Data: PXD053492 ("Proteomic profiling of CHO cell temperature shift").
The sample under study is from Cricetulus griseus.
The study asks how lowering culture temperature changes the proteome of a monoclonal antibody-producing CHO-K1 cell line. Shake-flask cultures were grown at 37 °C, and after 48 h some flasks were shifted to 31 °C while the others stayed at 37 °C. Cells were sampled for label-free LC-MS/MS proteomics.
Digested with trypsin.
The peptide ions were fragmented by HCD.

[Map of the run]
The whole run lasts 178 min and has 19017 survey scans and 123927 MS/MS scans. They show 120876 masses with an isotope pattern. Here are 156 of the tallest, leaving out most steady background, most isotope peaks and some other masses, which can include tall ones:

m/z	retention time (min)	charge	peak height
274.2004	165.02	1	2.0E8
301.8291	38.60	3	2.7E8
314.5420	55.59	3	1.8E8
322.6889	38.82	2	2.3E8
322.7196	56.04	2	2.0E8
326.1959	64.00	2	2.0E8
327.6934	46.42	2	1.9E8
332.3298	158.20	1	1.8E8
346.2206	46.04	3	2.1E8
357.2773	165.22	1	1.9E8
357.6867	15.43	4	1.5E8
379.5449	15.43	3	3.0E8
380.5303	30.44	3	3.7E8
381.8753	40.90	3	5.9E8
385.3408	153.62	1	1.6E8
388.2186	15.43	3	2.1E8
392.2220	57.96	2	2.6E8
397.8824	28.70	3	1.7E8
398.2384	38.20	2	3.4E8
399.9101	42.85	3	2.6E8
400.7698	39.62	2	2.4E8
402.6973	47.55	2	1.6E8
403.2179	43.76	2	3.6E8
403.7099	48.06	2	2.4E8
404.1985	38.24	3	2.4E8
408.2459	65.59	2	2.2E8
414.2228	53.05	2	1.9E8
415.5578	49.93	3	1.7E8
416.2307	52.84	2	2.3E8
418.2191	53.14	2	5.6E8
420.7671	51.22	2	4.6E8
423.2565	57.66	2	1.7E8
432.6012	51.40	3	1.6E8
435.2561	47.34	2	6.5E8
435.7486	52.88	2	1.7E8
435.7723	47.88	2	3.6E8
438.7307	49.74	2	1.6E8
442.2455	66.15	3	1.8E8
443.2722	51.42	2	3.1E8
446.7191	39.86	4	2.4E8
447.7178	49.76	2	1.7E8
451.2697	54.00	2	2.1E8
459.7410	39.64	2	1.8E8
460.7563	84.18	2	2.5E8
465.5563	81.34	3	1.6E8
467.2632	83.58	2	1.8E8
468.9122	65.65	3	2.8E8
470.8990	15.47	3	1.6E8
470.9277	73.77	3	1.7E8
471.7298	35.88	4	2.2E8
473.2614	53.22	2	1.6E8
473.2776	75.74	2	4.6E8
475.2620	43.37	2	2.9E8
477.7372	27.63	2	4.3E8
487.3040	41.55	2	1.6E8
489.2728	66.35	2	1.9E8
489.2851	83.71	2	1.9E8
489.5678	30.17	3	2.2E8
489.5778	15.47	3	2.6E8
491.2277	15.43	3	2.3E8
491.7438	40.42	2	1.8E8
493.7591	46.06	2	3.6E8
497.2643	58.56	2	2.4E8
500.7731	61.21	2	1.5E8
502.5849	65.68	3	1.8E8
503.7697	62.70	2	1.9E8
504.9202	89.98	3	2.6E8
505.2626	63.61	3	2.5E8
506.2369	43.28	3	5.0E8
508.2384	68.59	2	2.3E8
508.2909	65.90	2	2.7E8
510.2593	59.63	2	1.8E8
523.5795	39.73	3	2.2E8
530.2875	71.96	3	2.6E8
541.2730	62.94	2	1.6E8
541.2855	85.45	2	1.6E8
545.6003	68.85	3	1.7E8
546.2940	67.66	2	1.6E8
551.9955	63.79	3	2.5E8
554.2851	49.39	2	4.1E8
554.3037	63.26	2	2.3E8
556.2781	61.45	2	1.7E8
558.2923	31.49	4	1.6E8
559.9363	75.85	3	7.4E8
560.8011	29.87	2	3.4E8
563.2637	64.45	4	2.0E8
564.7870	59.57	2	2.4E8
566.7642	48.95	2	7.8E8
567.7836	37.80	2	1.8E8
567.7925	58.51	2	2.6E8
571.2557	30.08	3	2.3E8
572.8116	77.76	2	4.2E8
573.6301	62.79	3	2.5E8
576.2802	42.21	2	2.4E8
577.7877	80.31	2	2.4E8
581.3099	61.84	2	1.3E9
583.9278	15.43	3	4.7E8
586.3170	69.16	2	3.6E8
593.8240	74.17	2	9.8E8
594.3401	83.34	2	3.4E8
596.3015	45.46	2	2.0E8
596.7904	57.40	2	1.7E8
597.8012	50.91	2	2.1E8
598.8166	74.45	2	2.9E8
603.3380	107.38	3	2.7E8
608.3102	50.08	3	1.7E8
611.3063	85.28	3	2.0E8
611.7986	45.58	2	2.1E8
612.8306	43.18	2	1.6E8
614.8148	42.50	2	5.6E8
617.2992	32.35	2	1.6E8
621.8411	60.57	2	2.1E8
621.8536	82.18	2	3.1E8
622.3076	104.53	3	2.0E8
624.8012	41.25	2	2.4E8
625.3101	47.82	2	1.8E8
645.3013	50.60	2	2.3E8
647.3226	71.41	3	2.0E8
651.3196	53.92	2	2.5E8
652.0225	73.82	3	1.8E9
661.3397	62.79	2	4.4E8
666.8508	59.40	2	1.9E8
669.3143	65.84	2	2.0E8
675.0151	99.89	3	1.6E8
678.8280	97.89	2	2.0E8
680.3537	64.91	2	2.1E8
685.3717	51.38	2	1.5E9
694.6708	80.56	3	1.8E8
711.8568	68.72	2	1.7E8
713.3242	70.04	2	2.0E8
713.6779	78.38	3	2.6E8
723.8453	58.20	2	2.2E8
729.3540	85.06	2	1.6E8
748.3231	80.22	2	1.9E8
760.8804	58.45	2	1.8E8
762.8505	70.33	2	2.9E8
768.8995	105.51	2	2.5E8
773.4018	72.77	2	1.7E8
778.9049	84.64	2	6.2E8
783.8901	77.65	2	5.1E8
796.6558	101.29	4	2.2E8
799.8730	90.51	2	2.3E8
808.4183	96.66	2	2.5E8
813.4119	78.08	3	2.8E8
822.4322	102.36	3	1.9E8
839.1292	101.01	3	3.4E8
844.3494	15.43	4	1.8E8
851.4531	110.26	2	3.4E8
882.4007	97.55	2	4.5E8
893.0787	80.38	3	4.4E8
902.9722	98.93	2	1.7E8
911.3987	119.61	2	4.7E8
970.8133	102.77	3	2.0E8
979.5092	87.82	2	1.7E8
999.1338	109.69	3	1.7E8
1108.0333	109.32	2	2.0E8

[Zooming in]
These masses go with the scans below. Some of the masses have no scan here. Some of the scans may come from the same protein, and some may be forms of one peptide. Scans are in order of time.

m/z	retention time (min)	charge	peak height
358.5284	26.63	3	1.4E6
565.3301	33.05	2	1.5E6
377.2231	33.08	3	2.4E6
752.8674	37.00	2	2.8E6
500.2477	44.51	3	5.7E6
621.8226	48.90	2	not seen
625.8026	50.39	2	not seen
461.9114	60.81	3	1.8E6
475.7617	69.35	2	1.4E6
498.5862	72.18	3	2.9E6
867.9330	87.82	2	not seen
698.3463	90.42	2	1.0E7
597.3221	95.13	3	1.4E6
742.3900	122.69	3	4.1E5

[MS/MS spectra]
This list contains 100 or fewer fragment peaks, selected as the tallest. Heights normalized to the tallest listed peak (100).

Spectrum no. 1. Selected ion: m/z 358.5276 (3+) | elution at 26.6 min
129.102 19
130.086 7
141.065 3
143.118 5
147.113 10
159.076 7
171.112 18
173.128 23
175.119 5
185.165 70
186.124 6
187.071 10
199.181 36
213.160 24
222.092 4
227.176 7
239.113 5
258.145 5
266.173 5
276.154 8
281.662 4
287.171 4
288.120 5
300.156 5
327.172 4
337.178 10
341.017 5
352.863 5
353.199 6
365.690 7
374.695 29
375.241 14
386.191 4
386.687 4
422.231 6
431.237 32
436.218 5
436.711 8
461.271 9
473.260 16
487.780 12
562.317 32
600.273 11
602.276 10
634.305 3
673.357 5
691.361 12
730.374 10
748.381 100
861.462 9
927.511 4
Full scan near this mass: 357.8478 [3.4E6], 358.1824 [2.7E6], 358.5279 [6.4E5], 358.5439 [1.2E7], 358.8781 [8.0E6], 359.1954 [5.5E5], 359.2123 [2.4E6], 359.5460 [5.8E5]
Likeliest peptide: ILAYTEGLHG
Conf.: 40%
Not ruled out: GEPGIGTKGEK picked at isotope +1 (prob. 35%); another sequence or form (prob. 25%)
The fragments do not clearly separate these candidates.
Protein: Lipopolysaccharide-responsive and beige-like anchor protein (Lrba, A0A9J7F2H9), if the peptide is right
Peaks accounted for, taking the likeliest candidate:
* 227.176 = b_2
* 461.271 = b_4
* 562.317 = b_5
* 691.361 = b_6
* 748.381 = b_7
* 861.462 = b_8
* 673.357 = b_6-H2O
* 730.374 = b_7-H2O
* 199.181 = a_2

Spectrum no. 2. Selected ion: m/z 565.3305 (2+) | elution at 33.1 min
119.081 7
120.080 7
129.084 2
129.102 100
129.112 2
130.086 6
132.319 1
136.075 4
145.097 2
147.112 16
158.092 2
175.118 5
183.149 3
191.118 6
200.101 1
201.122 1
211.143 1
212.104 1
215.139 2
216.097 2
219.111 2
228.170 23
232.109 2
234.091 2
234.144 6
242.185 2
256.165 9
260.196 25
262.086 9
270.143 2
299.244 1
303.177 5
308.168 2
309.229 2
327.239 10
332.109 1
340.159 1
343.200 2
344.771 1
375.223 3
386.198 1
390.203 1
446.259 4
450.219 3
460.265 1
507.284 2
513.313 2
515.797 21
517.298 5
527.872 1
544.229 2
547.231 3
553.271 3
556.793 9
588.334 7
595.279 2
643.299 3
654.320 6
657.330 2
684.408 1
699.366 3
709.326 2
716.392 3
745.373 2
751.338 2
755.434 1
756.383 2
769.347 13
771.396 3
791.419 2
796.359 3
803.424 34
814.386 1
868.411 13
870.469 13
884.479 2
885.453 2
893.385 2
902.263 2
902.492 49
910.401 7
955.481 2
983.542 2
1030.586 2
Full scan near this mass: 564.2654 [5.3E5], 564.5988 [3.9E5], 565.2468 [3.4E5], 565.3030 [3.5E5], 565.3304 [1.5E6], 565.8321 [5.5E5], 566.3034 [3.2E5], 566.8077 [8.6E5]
Likeliest peptide: VKVSQAAADLK
Conf.: 99%
Protein: Guanine nucleotide-binding protein subunit gamma (Gng5, A0A061I6D5)
Peaks accounted for:
* 147.112 = y_1
* 260.196 = y_2
* 375.223 = y_3
* 446.259 = y_4
* 517.298 = y_5
* 588.334 = y_6
* 716.392 = y_7
* 803.424 = y_8
* 902.492 = y_9
* 1030.586 = y_10
* 515.797 = y_10^2+
* 228.170 = b_2
* 327.239 = b_3
* 684.408 = b_7
* 755.434 = b_8
* 870.469 = b_9
* 983.542 = b_10
* 129.102 = y_1-H2O
* 130.086 = y_1-NH3
* 242.185 = y_2-H2O
* 699.366 = y_7-NH3
* 884.479 = y_9-H2O
* 507.284 = y_10-NH3^2+
* 211.143 = b_2-NH3
* 309.229 = b_3-H2O
* 299.244 = a_3
* 200.101 = internal QA
* 216.097 = internal SQ

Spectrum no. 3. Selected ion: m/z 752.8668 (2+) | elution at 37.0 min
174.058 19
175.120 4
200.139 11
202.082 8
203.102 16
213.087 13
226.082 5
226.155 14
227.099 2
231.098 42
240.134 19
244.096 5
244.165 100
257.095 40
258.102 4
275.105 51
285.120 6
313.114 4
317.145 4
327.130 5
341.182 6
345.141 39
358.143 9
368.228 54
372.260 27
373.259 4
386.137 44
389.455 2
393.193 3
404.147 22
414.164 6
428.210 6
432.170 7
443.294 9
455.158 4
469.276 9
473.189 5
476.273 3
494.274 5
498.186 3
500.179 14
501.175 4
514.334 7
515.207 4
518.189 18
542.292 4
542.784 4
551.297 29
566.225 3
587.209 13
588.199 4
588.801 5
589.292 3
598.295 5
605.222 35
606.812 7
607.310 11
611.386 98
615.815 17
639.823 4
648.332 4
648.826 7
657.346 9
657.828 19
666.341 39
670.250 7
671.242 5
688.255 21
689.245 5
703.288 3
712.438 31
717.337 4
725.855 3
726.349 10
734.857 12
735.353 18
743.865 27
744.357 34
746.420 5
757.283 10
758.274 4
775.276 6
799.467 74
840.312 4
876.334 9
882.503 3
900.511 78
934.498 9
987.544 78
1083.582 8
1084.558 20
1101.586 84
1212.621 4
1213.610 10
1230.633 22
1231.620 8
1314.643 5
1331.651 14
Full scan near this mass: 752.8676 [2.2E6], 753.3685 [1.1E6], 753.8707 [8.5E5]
Likeliest peptide: [Acetyl]-MTENSTSTPAAKPK
Conf.: 99%
Protein: Histone H1.0 (LOC100752547, G3I501)
Peaks accounted for:
* 244.165 = y_2
* 372.260 = y_3
* 443.294 = y_4
* 514.334 = y_5
* 611.386 = y_6
* 712.438 = y_7
* 799.467 = y_8
* 900.511 = y_9
* 987.544 = y_10
* 494.274 = y_10^2+
* 1101.586 = y_11
* 551.297 = y_11^2+
* 1230.633 = y_12
* 615.815 = y_12^2+
* 666.341 = y_13^2+
* 174.058 = b_1
* 275.105 = b_2
* 404.147 = b_3
* 518.189 = b_4
* 605.222 = b_5
* 226.155 = y_2-H2O
* 882.503 = y_9-H2O
* 1083.582 = y_11-H2O
* 1084.558 = y_11-NH3
* 542.292 = y_11-H2O^2+
* 542.784 = y_11-NH3^2+
* 1212.621 = y_12-H2O
* 1213.610 = y_12-NH3
* 606.812 = y_12-H2O^2+
* 607.310 = y_12-NH3^2+
* 1314.643 = y_13-NH3
* 657.828 = y_13-NH3^2+
* 257.095 = b_2-H2O
* 386.137 = b_3-H2O
* 500.179 = b_4-H2O
* 587.209 = b_5-H2O
* 588.199 = b_5-NH3
* 688.255 = b_6-H2O
* 689.245 = b_6-NH3
* 876.334 = b_8-H2O
* 743.865 = precursor-H2O^2+
* 744.357 = precursor-NH3^2+
* 200.139 = internal AK
* 202.082 = internal NS
* 203.102 = internal TE-CO
* 213.087 = internal TE-H2O
* 231.098 = internal TE
* 240.134 = internal PAA
* 327.130 = internal TEN-H2O
* 341.182 = internal TPAA
* 345.141 = internal TEN
* 368.228 = internal PAAK
* 432.170 = internal TENS

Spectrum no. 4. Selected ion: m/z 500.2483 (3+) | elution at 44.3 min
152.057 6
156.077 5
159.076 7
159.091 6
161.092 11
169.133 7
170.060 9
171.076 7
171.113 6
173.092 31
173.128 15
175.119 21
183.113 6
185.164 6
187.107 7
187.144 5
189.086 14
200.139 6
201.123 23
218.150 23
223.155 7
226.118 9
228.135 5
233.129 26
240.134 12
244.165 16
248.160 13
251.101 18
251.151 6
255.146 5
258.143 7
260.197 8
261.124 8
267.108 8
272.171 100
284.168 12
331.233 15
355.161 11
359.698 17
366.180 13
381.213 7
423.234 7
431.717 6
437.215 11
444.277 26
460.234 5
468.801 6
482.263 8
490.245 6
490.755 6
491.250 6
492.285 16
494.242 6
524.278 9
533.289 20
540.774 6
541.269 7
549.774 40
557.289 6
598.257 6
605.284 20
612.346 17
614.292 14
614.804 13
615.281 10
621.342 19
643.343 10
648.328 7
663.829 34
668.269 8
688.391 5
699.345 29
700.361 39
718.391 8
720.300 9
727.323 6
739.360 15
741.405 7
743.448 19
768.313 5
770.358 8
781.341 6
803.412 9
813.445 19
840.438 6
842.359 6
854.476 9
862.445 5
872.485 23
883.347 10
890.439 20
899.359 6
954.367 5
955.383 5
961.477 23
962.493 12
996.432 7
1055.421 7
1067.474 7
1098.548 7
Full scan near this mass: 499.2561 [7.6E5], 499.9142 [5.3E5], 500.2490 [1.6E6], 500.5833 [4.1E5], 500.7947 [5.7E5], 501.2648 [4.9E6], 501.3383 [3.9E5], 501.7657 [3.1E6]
Likeliest peptide: TAVEHASDEDILAK
Conf.: 99%
Protein: Lipopolysaccharide-responsive and beige-like anchor protein (Lrba, A0A9J7F2H9)
Peaks accounted for:
* 218.150 = y_2
* 331.233 = y_3
* 688.391 = y_6
* 803.412 = y_7
* 890.439 = y_8
* 961.477 = y_9
* 1098.548 = y_10
* 549.774 = y_10^2+
* 614.292 = y_11^2+
* 663.829 = y_12^2+
* 699.345 = y_13^2+
* 173.092 = b_2
* 1055.421 = b_10
* 200.139 = y_2-H2O
* 201.123 = y_2-NH3
* 437.215 = y_8-NH3^2+
* 540.774 = y_10-H2O^2+
* 541.269 = y_10-NH3^2+
* 605.284 = y_11-H2O^2+
* 244.165 = a_3
* 494.242 = precursor-H2O^3+

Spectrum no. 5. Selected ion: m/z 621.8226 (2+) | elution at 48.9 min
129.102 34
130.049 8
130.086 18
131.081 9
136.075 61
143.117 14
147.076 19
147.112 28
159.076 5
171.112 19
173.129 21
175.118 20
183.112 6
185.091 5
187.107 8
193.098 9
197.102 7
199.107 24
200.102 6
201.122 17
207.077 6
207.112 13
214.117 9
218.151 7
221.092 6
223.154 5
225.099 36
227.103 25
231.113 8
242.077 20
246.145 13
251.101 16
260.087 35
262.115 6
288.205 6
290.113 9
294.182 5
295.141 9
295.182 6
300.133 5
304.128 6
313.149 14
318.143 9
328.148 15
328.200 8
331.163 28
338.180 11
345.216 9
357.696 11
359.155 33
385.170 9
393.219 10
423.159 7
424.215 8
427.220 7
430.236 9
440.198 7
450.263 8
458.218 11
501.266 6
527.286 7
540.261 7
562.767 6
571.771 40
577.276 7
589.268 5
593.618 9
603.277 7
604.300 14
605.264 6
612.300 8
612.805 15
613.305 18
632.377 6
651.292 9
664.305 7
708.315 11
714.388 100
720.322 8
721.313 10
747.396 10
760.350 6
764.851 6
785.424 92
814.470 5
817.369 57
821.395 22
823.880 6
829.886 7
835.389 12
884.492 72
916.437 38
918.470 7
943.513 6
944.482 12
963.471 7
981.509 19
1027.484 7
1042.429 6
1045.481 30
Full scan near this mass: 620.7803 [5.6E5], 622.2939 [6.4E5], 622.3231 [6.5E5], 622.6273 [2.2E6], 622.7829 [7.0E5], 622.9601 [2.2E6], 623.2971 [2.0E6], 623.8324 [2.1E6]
Likeliest peptide: GSDVVAPNGALSR
Conf.: 99%
Protein: Zinc fingers and homeoboxes protein 2 (Zhx2, G3IPD2)
Peaks accounted for:
* 175.118 = y_1
* 714.388 = y_7
* 357.696 = y_7^2+
* 785.424 = y_8
* 393.219 = y_8^2+
* 884.492 = y_9
* 260.087 = b_3
* 359.155 = b_4
* 242.077 = b_3-H2O
* 331.163 = a_4
* 613.305 = precursor-NH3^2+
Probably co-isolated: TPEVGGYTYEK (2+, m/z 622.29): y_1 147.112, b_2 199.107, b_3 328.148, b_4 427.220, y_4 540.261, y_6 760.350, y_7 817.369, y_8 916.437, y_9 1045.481

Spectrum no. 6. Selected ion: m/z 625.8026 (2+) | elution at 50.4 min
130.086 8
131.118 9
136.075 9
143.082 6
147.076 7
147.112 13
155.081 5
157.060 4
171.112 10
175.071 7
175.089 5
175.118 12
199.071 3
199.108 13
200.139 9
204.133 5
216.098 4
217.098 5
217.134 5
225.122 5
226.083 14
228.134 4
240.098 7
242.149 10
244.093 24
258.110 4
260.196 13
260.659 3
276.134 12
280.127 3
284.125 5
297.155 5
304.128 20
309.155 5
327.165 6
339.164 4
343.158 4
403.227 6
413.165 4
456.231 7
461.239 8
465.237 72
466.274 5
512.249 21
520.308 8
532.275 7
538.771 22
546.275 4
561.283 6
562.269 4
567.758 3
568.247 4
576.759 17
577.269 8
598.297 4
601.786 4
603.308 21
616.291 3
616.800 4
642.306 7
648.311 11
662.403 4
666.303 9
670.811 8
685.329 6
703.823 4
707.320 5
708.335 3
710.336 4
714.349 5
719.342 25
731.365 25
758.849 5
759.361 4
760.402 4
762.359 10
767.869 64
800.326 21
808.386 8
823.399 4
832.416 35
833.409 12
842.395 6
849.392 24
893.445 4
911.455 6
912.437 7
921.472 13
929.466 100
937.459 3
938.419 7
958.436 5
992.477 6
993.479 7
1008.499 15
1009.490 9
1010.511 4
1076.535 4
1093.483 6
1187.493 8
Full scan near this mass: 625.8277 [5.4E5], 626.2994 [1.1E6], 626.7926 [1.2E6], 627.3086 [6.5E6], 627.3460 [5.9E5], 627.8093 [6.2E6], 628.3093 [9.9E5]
Likeliest peptide: SSFPTQAEVER
Conf.: 99%
Protein: Zinc fingers and homeoboxes protein 2 (Zhx2, G3IPD2)
Peaks accounted for:
* 175.118 = y_1
* 403.227 = y_3
* 532.275 = y_4
* 603.308 = y_5
* 731.365 = y_6
* 832.416 = y_7
* 929.466 = y_8
* 465.237 = y_8^2+
* 1076.535 = y_9
* 538.771 = y_9^2+
* 175.071 = b_2
* 719.342 = b_7
* 714.349 = y_6-NH3
* 911.455 = y_8-H2O
* 912.437 = y_8-NH3
* 456.231 = y_8-H2O^2+
* 157.060 = b_2-H2O
* 304.128 = b_3-H2O
* 147.076 = a_2
* 616.800 = precursor-H2O^2+
* 309.155 = internal PTQ-H2O
* 327.165 = internal PTQ
Probably co-isolated: ENVPPGPEVC[Carbamidomethyl]ISHQEGK (3+, m/z 626.30): y_1 147.112, y_2 204.133, b_2 244.093, b_3 343.158, y_5 598.297, y_6 685.329, y_8 958.436

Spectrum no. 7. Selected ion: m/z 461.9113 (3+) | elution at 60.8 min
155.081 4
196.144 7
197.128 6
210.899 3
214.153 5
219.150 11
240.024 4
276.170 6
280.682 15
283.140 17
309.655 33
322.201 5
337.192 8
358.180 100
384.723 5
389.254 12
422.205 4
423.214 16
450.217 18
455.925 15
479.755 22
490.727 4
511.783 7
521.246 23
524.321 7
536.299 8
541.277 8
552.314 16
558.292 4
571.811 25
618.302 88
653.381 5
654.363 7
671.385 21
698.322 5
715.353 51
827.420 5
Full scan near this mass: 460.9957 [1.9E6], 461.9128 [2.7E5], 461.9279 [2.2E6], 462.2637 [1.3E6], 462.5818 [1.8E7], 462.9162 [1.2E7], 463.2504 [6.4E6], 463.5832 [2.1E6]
Likeliest peptide: unassigned

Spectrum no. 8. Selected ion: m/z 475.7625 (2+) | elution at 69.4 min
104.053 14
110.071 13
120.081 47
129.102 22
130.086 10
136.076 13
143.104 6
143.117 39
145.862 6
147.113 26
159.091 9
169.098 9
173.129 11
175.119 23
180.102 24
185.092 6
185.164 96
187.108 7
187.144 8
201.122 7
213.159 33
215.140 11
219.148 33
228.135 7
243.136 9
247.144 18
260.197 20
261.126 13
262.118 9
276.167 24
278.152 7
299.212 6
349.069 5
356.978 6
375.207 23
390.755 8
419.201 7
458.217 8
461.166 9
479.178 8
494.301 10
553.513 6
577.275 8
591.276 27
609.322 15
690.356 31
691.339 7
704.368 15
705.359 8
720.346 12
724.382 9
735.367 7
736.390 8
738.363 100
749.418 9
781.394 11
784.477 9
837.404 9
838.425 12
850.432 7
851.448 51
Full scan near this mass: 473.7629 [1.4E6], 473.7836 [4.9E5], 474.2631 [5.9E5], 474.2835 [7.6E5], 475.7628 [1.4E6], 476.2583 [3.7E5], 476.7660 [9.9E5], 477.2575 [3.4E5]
Likeliest peptide: VLEDSFLK
Conf.: 99%
Protein: Zinc fingers and homeoboxes protein 2 (Zhx2, G3IPD2)
Peaks accounted for:
* 147.113 = y_1
* 260.197 = y_2
* 494.301 = y_4
* 609.322 = y_5
* 738.363 = y_6
* 851.448 = y_7
* 213.159 = b_2
* 129.102 = y_1-H2O
* 130.086 = y_1-NH3
* 185.164 = a_2
* 479.178 = internal EDSF
* 120.081 = imm F

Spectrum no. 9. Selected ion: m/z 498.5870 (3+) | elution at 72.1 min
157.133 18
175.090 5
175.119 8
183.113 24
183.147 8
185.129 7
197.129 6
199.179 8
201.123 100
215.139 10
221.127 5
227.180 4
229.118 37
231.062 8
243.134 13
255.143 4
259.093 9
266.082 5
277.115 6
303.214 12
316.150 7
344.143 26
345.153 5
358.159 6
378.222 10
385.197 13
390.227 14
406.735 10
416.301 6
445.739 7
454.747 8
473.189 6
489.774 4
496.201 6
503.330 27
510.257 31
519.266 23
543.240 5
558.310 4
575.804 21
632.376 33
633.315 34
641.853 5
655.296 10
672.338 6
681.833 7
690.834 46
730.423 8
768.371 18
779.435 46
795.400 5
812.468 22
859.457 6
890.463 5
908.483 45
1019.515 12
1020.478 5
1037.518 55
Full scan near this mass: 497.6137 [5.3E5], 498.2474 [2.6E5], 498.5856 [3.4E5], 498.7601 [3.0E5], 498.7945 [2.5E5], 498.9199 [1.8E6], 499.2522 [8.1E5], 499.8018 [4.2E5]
Likeliest peptide: LDDIEEFESIRK
Conf.: 99%
Protein: Anaphase-promoting complex subunit CDC26 (Cdc26, G3HI04)
Peaks accounted for:
* 303.214 = y_2
* 416.301 = y_3
* 503.330 = y_4
* 632.376 = y_5
* 779.435 = y_6
* 390.227 = y_6^2+
* 908.483 = y_7
* 454.747 = y_7^2+
* 1037.518 = y_8
* 519.266 = y_8^2+
* 575.804 = y_9^2+
* 633.315 = y_10^2+
* 690.834 = y_11^2+
* 229.118 = b_2
* 344.143 = b_3
* 890.463 = y_7-H2O
* 445.739 = y_7-H2O^2+
* 1019.515 = y_8-H2O
* 510.257 = y_8-H2O^2+
* 681.833 = y_11-H2O^2+
* 201.123 = a_2
* 316.150 = a_3
* 215.139 = internal IE-CO
* 231.062 = internal DD
* 243.134 = internal IE
* 259.093 = internal EE
* 358.159 = internal DIE
* 473.189 = internal DDIE

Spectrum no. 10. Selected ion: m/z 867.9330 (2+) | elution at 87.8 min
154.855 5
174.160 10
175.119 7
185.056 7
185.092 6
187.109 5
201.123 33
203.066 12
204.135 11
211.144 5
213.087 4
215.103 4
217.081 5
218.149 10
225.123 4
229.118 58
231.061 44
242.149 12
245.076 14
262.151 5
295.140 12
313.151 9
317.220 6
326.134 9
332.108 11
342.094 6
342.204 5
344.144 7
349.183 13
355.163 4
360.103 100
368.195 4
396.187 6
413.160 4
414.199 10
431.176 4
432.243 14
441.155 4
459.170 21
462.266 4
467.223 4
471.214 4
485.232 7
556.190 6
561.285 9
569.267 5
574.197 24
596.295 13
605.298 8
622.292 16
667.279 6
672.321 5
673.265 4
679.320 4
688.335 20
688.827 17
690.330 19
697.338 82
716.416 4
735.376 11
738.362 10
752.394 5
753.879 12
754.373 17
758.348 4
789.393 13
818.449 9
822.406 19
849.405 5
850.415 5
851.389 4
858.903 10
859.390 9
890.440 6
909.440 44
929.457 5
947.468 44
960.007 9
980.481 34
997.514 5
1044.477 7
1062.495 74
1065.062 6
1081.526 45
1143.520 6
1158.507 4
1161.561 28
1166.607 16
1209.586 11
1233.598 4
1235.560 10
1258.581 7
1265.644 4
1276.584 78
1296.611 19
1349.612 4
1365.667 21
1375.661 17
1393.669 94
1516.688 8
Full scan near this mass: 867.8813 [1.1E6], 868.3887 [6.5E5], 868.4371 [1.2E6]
Likeliest peptide: DLLPSQTASSLC[Carbamidomethyl]ISSR
Conf.: 99%
Protein: Phosphoinositide-interacting protein (Pirt, A0A9J7JPS5)
Peaks accounted for:
* 175.119 = y_1
* 262.151 = y_2
* 349.183 = y_3
* 462.266 = y_4
* 622.292 = y_5
* 735.376 = y_6
* 822.406 = y_7
* 909.440 = y_8
* 980.481 = y_9
* 1081.526 = y_10
* 1209.586 = y_11
* 605.298 = y_11^2+
* 1296.611 = y_12
* 1393.669 = y_13
* 697.338 = y_13^2+
* 753.879 = y_14^2+
* 229.118 = b_2
* 342.204 = b_3
* 596.295 = y_11-H2O^2+
* 1375.661 = y_13-H2O
* 688.335 = y_13-H2O^2+
* 688.827 = y_13-NH3^2+
* 738.362 = b_7-NH3
* 201.123 = a_2
* 295.140 = internal PSQ-H2O
* 313.151 = internal PSQ
* 414.199 = internal PSQT
* 485.232 = internal PSQTA

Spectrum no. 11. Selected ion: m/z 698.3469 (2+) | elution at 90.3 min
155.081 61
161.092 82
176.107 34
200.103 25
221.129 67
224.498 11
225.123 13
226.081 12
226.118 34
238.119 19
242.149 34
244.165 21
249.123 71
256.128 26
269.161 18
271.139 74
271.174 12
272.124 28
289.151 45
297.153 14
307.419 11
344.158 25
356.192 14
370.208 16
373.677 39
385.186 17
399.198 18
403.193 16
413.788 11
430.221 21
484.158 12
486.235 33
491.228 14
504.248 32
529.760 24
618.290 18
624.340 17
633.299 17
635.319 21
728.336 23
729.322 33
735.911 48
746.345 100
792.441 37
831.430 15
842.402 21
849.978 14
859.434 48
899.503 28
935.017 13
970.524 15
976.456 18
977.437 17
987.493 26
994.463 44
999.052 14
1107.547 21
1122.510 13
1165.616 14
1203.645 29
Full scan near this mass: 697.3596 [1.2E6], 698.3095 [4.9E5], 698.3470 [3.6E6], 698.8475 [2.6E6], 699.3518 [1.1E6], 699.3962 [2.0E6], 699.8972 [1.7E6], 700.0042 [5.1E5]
Likeliest peptide: no reliable match

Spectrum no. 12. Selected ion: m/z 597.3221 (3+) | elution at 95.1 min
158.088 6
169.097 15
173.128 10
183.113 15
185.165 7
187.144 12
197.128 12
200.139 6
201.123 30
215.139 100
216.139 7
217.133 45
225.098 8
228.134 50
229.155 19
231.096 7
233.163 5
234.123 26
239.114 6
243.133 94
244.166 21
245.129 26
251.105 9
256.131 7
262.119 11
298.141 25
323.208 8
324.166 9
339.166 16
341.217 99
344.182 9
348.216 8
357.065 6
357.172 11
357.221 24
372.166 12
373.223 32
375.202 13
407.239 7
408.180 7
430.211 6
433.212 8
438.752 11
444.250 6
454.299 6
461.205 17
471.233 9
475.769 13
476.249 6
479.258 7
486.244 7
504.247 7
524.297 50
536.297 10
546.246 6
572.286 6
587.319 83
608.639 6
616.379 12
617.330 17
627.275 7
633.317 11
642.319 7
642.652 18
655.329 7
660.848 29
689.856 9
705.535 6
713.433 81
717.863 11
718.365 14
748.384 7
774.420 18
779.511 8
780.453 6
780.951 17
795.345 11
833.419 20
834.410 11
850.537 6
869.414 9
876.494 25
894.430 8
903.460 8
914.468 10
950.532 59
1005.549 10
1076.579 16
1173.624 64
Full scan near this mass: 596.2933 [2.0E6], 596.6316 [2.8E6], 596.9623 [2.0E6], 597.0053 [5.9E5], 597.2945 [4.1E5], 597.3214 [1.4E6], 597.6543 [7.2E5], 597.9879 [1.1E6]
Likeliest peptide: IEINFPAEYPFKPPK
Conf.: 99%
Protein: E2 ubiquitin-conjugating enzyme (Ube2l3, A0A061I4L2)
Peaks accounted for:
* 244.166 = y_2
* 341.217 = y_3
* 616.379 = y_5
* 713.433 = y_6
* 357.221 = y_6^2+
* 876.494 = y_7
* 438.752 = y_7^2+
* 1005.549 = y_8
* 1076.579 = y_9
* 1173.624 = y_10
* 587.319 = y_10^2+
* 660.848 = y_11^2+
* 717.863 = y_12^2+
* 774.420 = y_13^2+
* 243.133 = b_2
* 617.330 = b_5
* 914.468 = b_8
* 323.208 = y_3-H2O
* 215.139 = a_2
* 169.097 = internal PA
* 200.139 = internal IN-CO
* 217.133 = internal FP-CO
* 228.134 = internal IN
* 234.123 = internal NF-CO
* 245.129 = internal FP
* 262.119 = internal NF
* 298.141 = internal PAE
* 373.223 = internal PFK
* 375.202 = internal INF
* 430.211 = internal NFPA
* 461.205 = internal PAEY
* 504.247 = internal EINF
* 718.365 = y_12^2+ iso1

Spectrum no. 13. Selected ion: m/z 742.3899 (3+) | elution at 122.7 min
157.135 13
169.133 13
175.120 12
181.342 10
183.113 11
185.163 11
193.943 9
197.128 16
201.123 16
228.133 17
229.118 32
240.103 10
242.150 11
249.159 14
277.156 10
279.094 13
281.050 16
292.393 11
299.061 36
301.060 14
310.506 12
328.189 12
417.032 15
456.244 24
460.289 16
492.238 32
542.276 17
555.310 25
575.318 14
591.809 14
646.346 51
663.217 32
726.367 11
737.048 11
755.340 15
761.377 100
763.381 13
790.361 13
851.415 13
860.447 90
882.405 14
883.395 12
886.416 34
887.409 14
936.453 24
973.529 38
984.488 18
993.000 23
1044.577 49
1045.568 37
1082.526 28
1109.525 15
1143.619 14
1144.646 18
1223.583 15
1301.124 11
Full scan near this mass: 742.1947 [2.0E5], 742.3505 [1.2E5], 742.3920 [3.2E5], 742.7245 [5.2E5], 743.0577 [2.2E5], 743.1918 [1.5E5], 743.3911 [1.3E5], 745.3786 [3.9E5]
Likeliest peptide: VEVQVSEDPVVALVDADATLR
Conf.: 99%
Protein: CD276 antigen (Cd276, A0A9J7FXR4)
Peaks accounted for:
* 175.120 = y_1
* 460.289 = y_4
* 575.318 = y_5
* 646.346 = y_6
* 761.377 = y_7
* 860.447 = y_8
* 973.529 = y_9
* 1044.577 = y_10
* 1143.619 = y_11
* 229.118 = b_2
* 328.189 = b_3
* 456.244 = b_4
* 555.310 = b_5
* 886.416 = b_8
* 1082.526 = b_10
* 201.123 = a_2
* 169.133 = internal PV-CO
* 197.128 = internal PV
* 228.133 = internal VQ

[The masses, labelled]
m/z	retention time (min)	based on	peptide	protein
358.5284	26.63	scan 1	ILAYTEGLHG (only a guess)	Lrba, if the peptide is right
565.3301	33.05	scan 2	VKVSQAAADLK	Gng5
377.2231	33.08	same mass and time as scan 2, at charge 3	VKVSQAAADLK	Gng5
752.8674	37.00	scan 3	[Acetyl]-MTENSTSTPAAKPK	Histone H1.0 (G3I501)
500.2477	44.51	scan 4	TAVEHASDEDILAK	Lrba
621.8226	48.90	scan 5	GSDVVAPNGALSR	Zhx2
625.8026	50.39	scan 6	SSFPTQAEVER	Zhx2
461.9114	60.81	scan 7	unknown	-
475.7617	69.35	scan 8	VLEDSFLK	Zhx2
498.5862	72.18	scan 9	LDDIEEFESIRK	Cdc26
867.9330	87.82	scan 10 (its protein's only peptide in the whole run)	DLLPSQTASSLC[Carbamidomethyl]ISSR	Pirt (rests on one peptide)
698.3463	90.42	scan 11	unknown	-
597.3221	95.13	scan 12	IEINFPAEYPFKPPK	Ube2l3
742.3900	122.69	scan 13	VEVQVSEDPVVALVDADATLR	Cd276

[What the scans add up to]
- Scans 5, 6 and 8: 3 peptides of Zinc fingers and homeoboxes protein 2 (Zhx2, G3IPD2). These scans cover residues 543-561 and 601-613 of its 837 residues.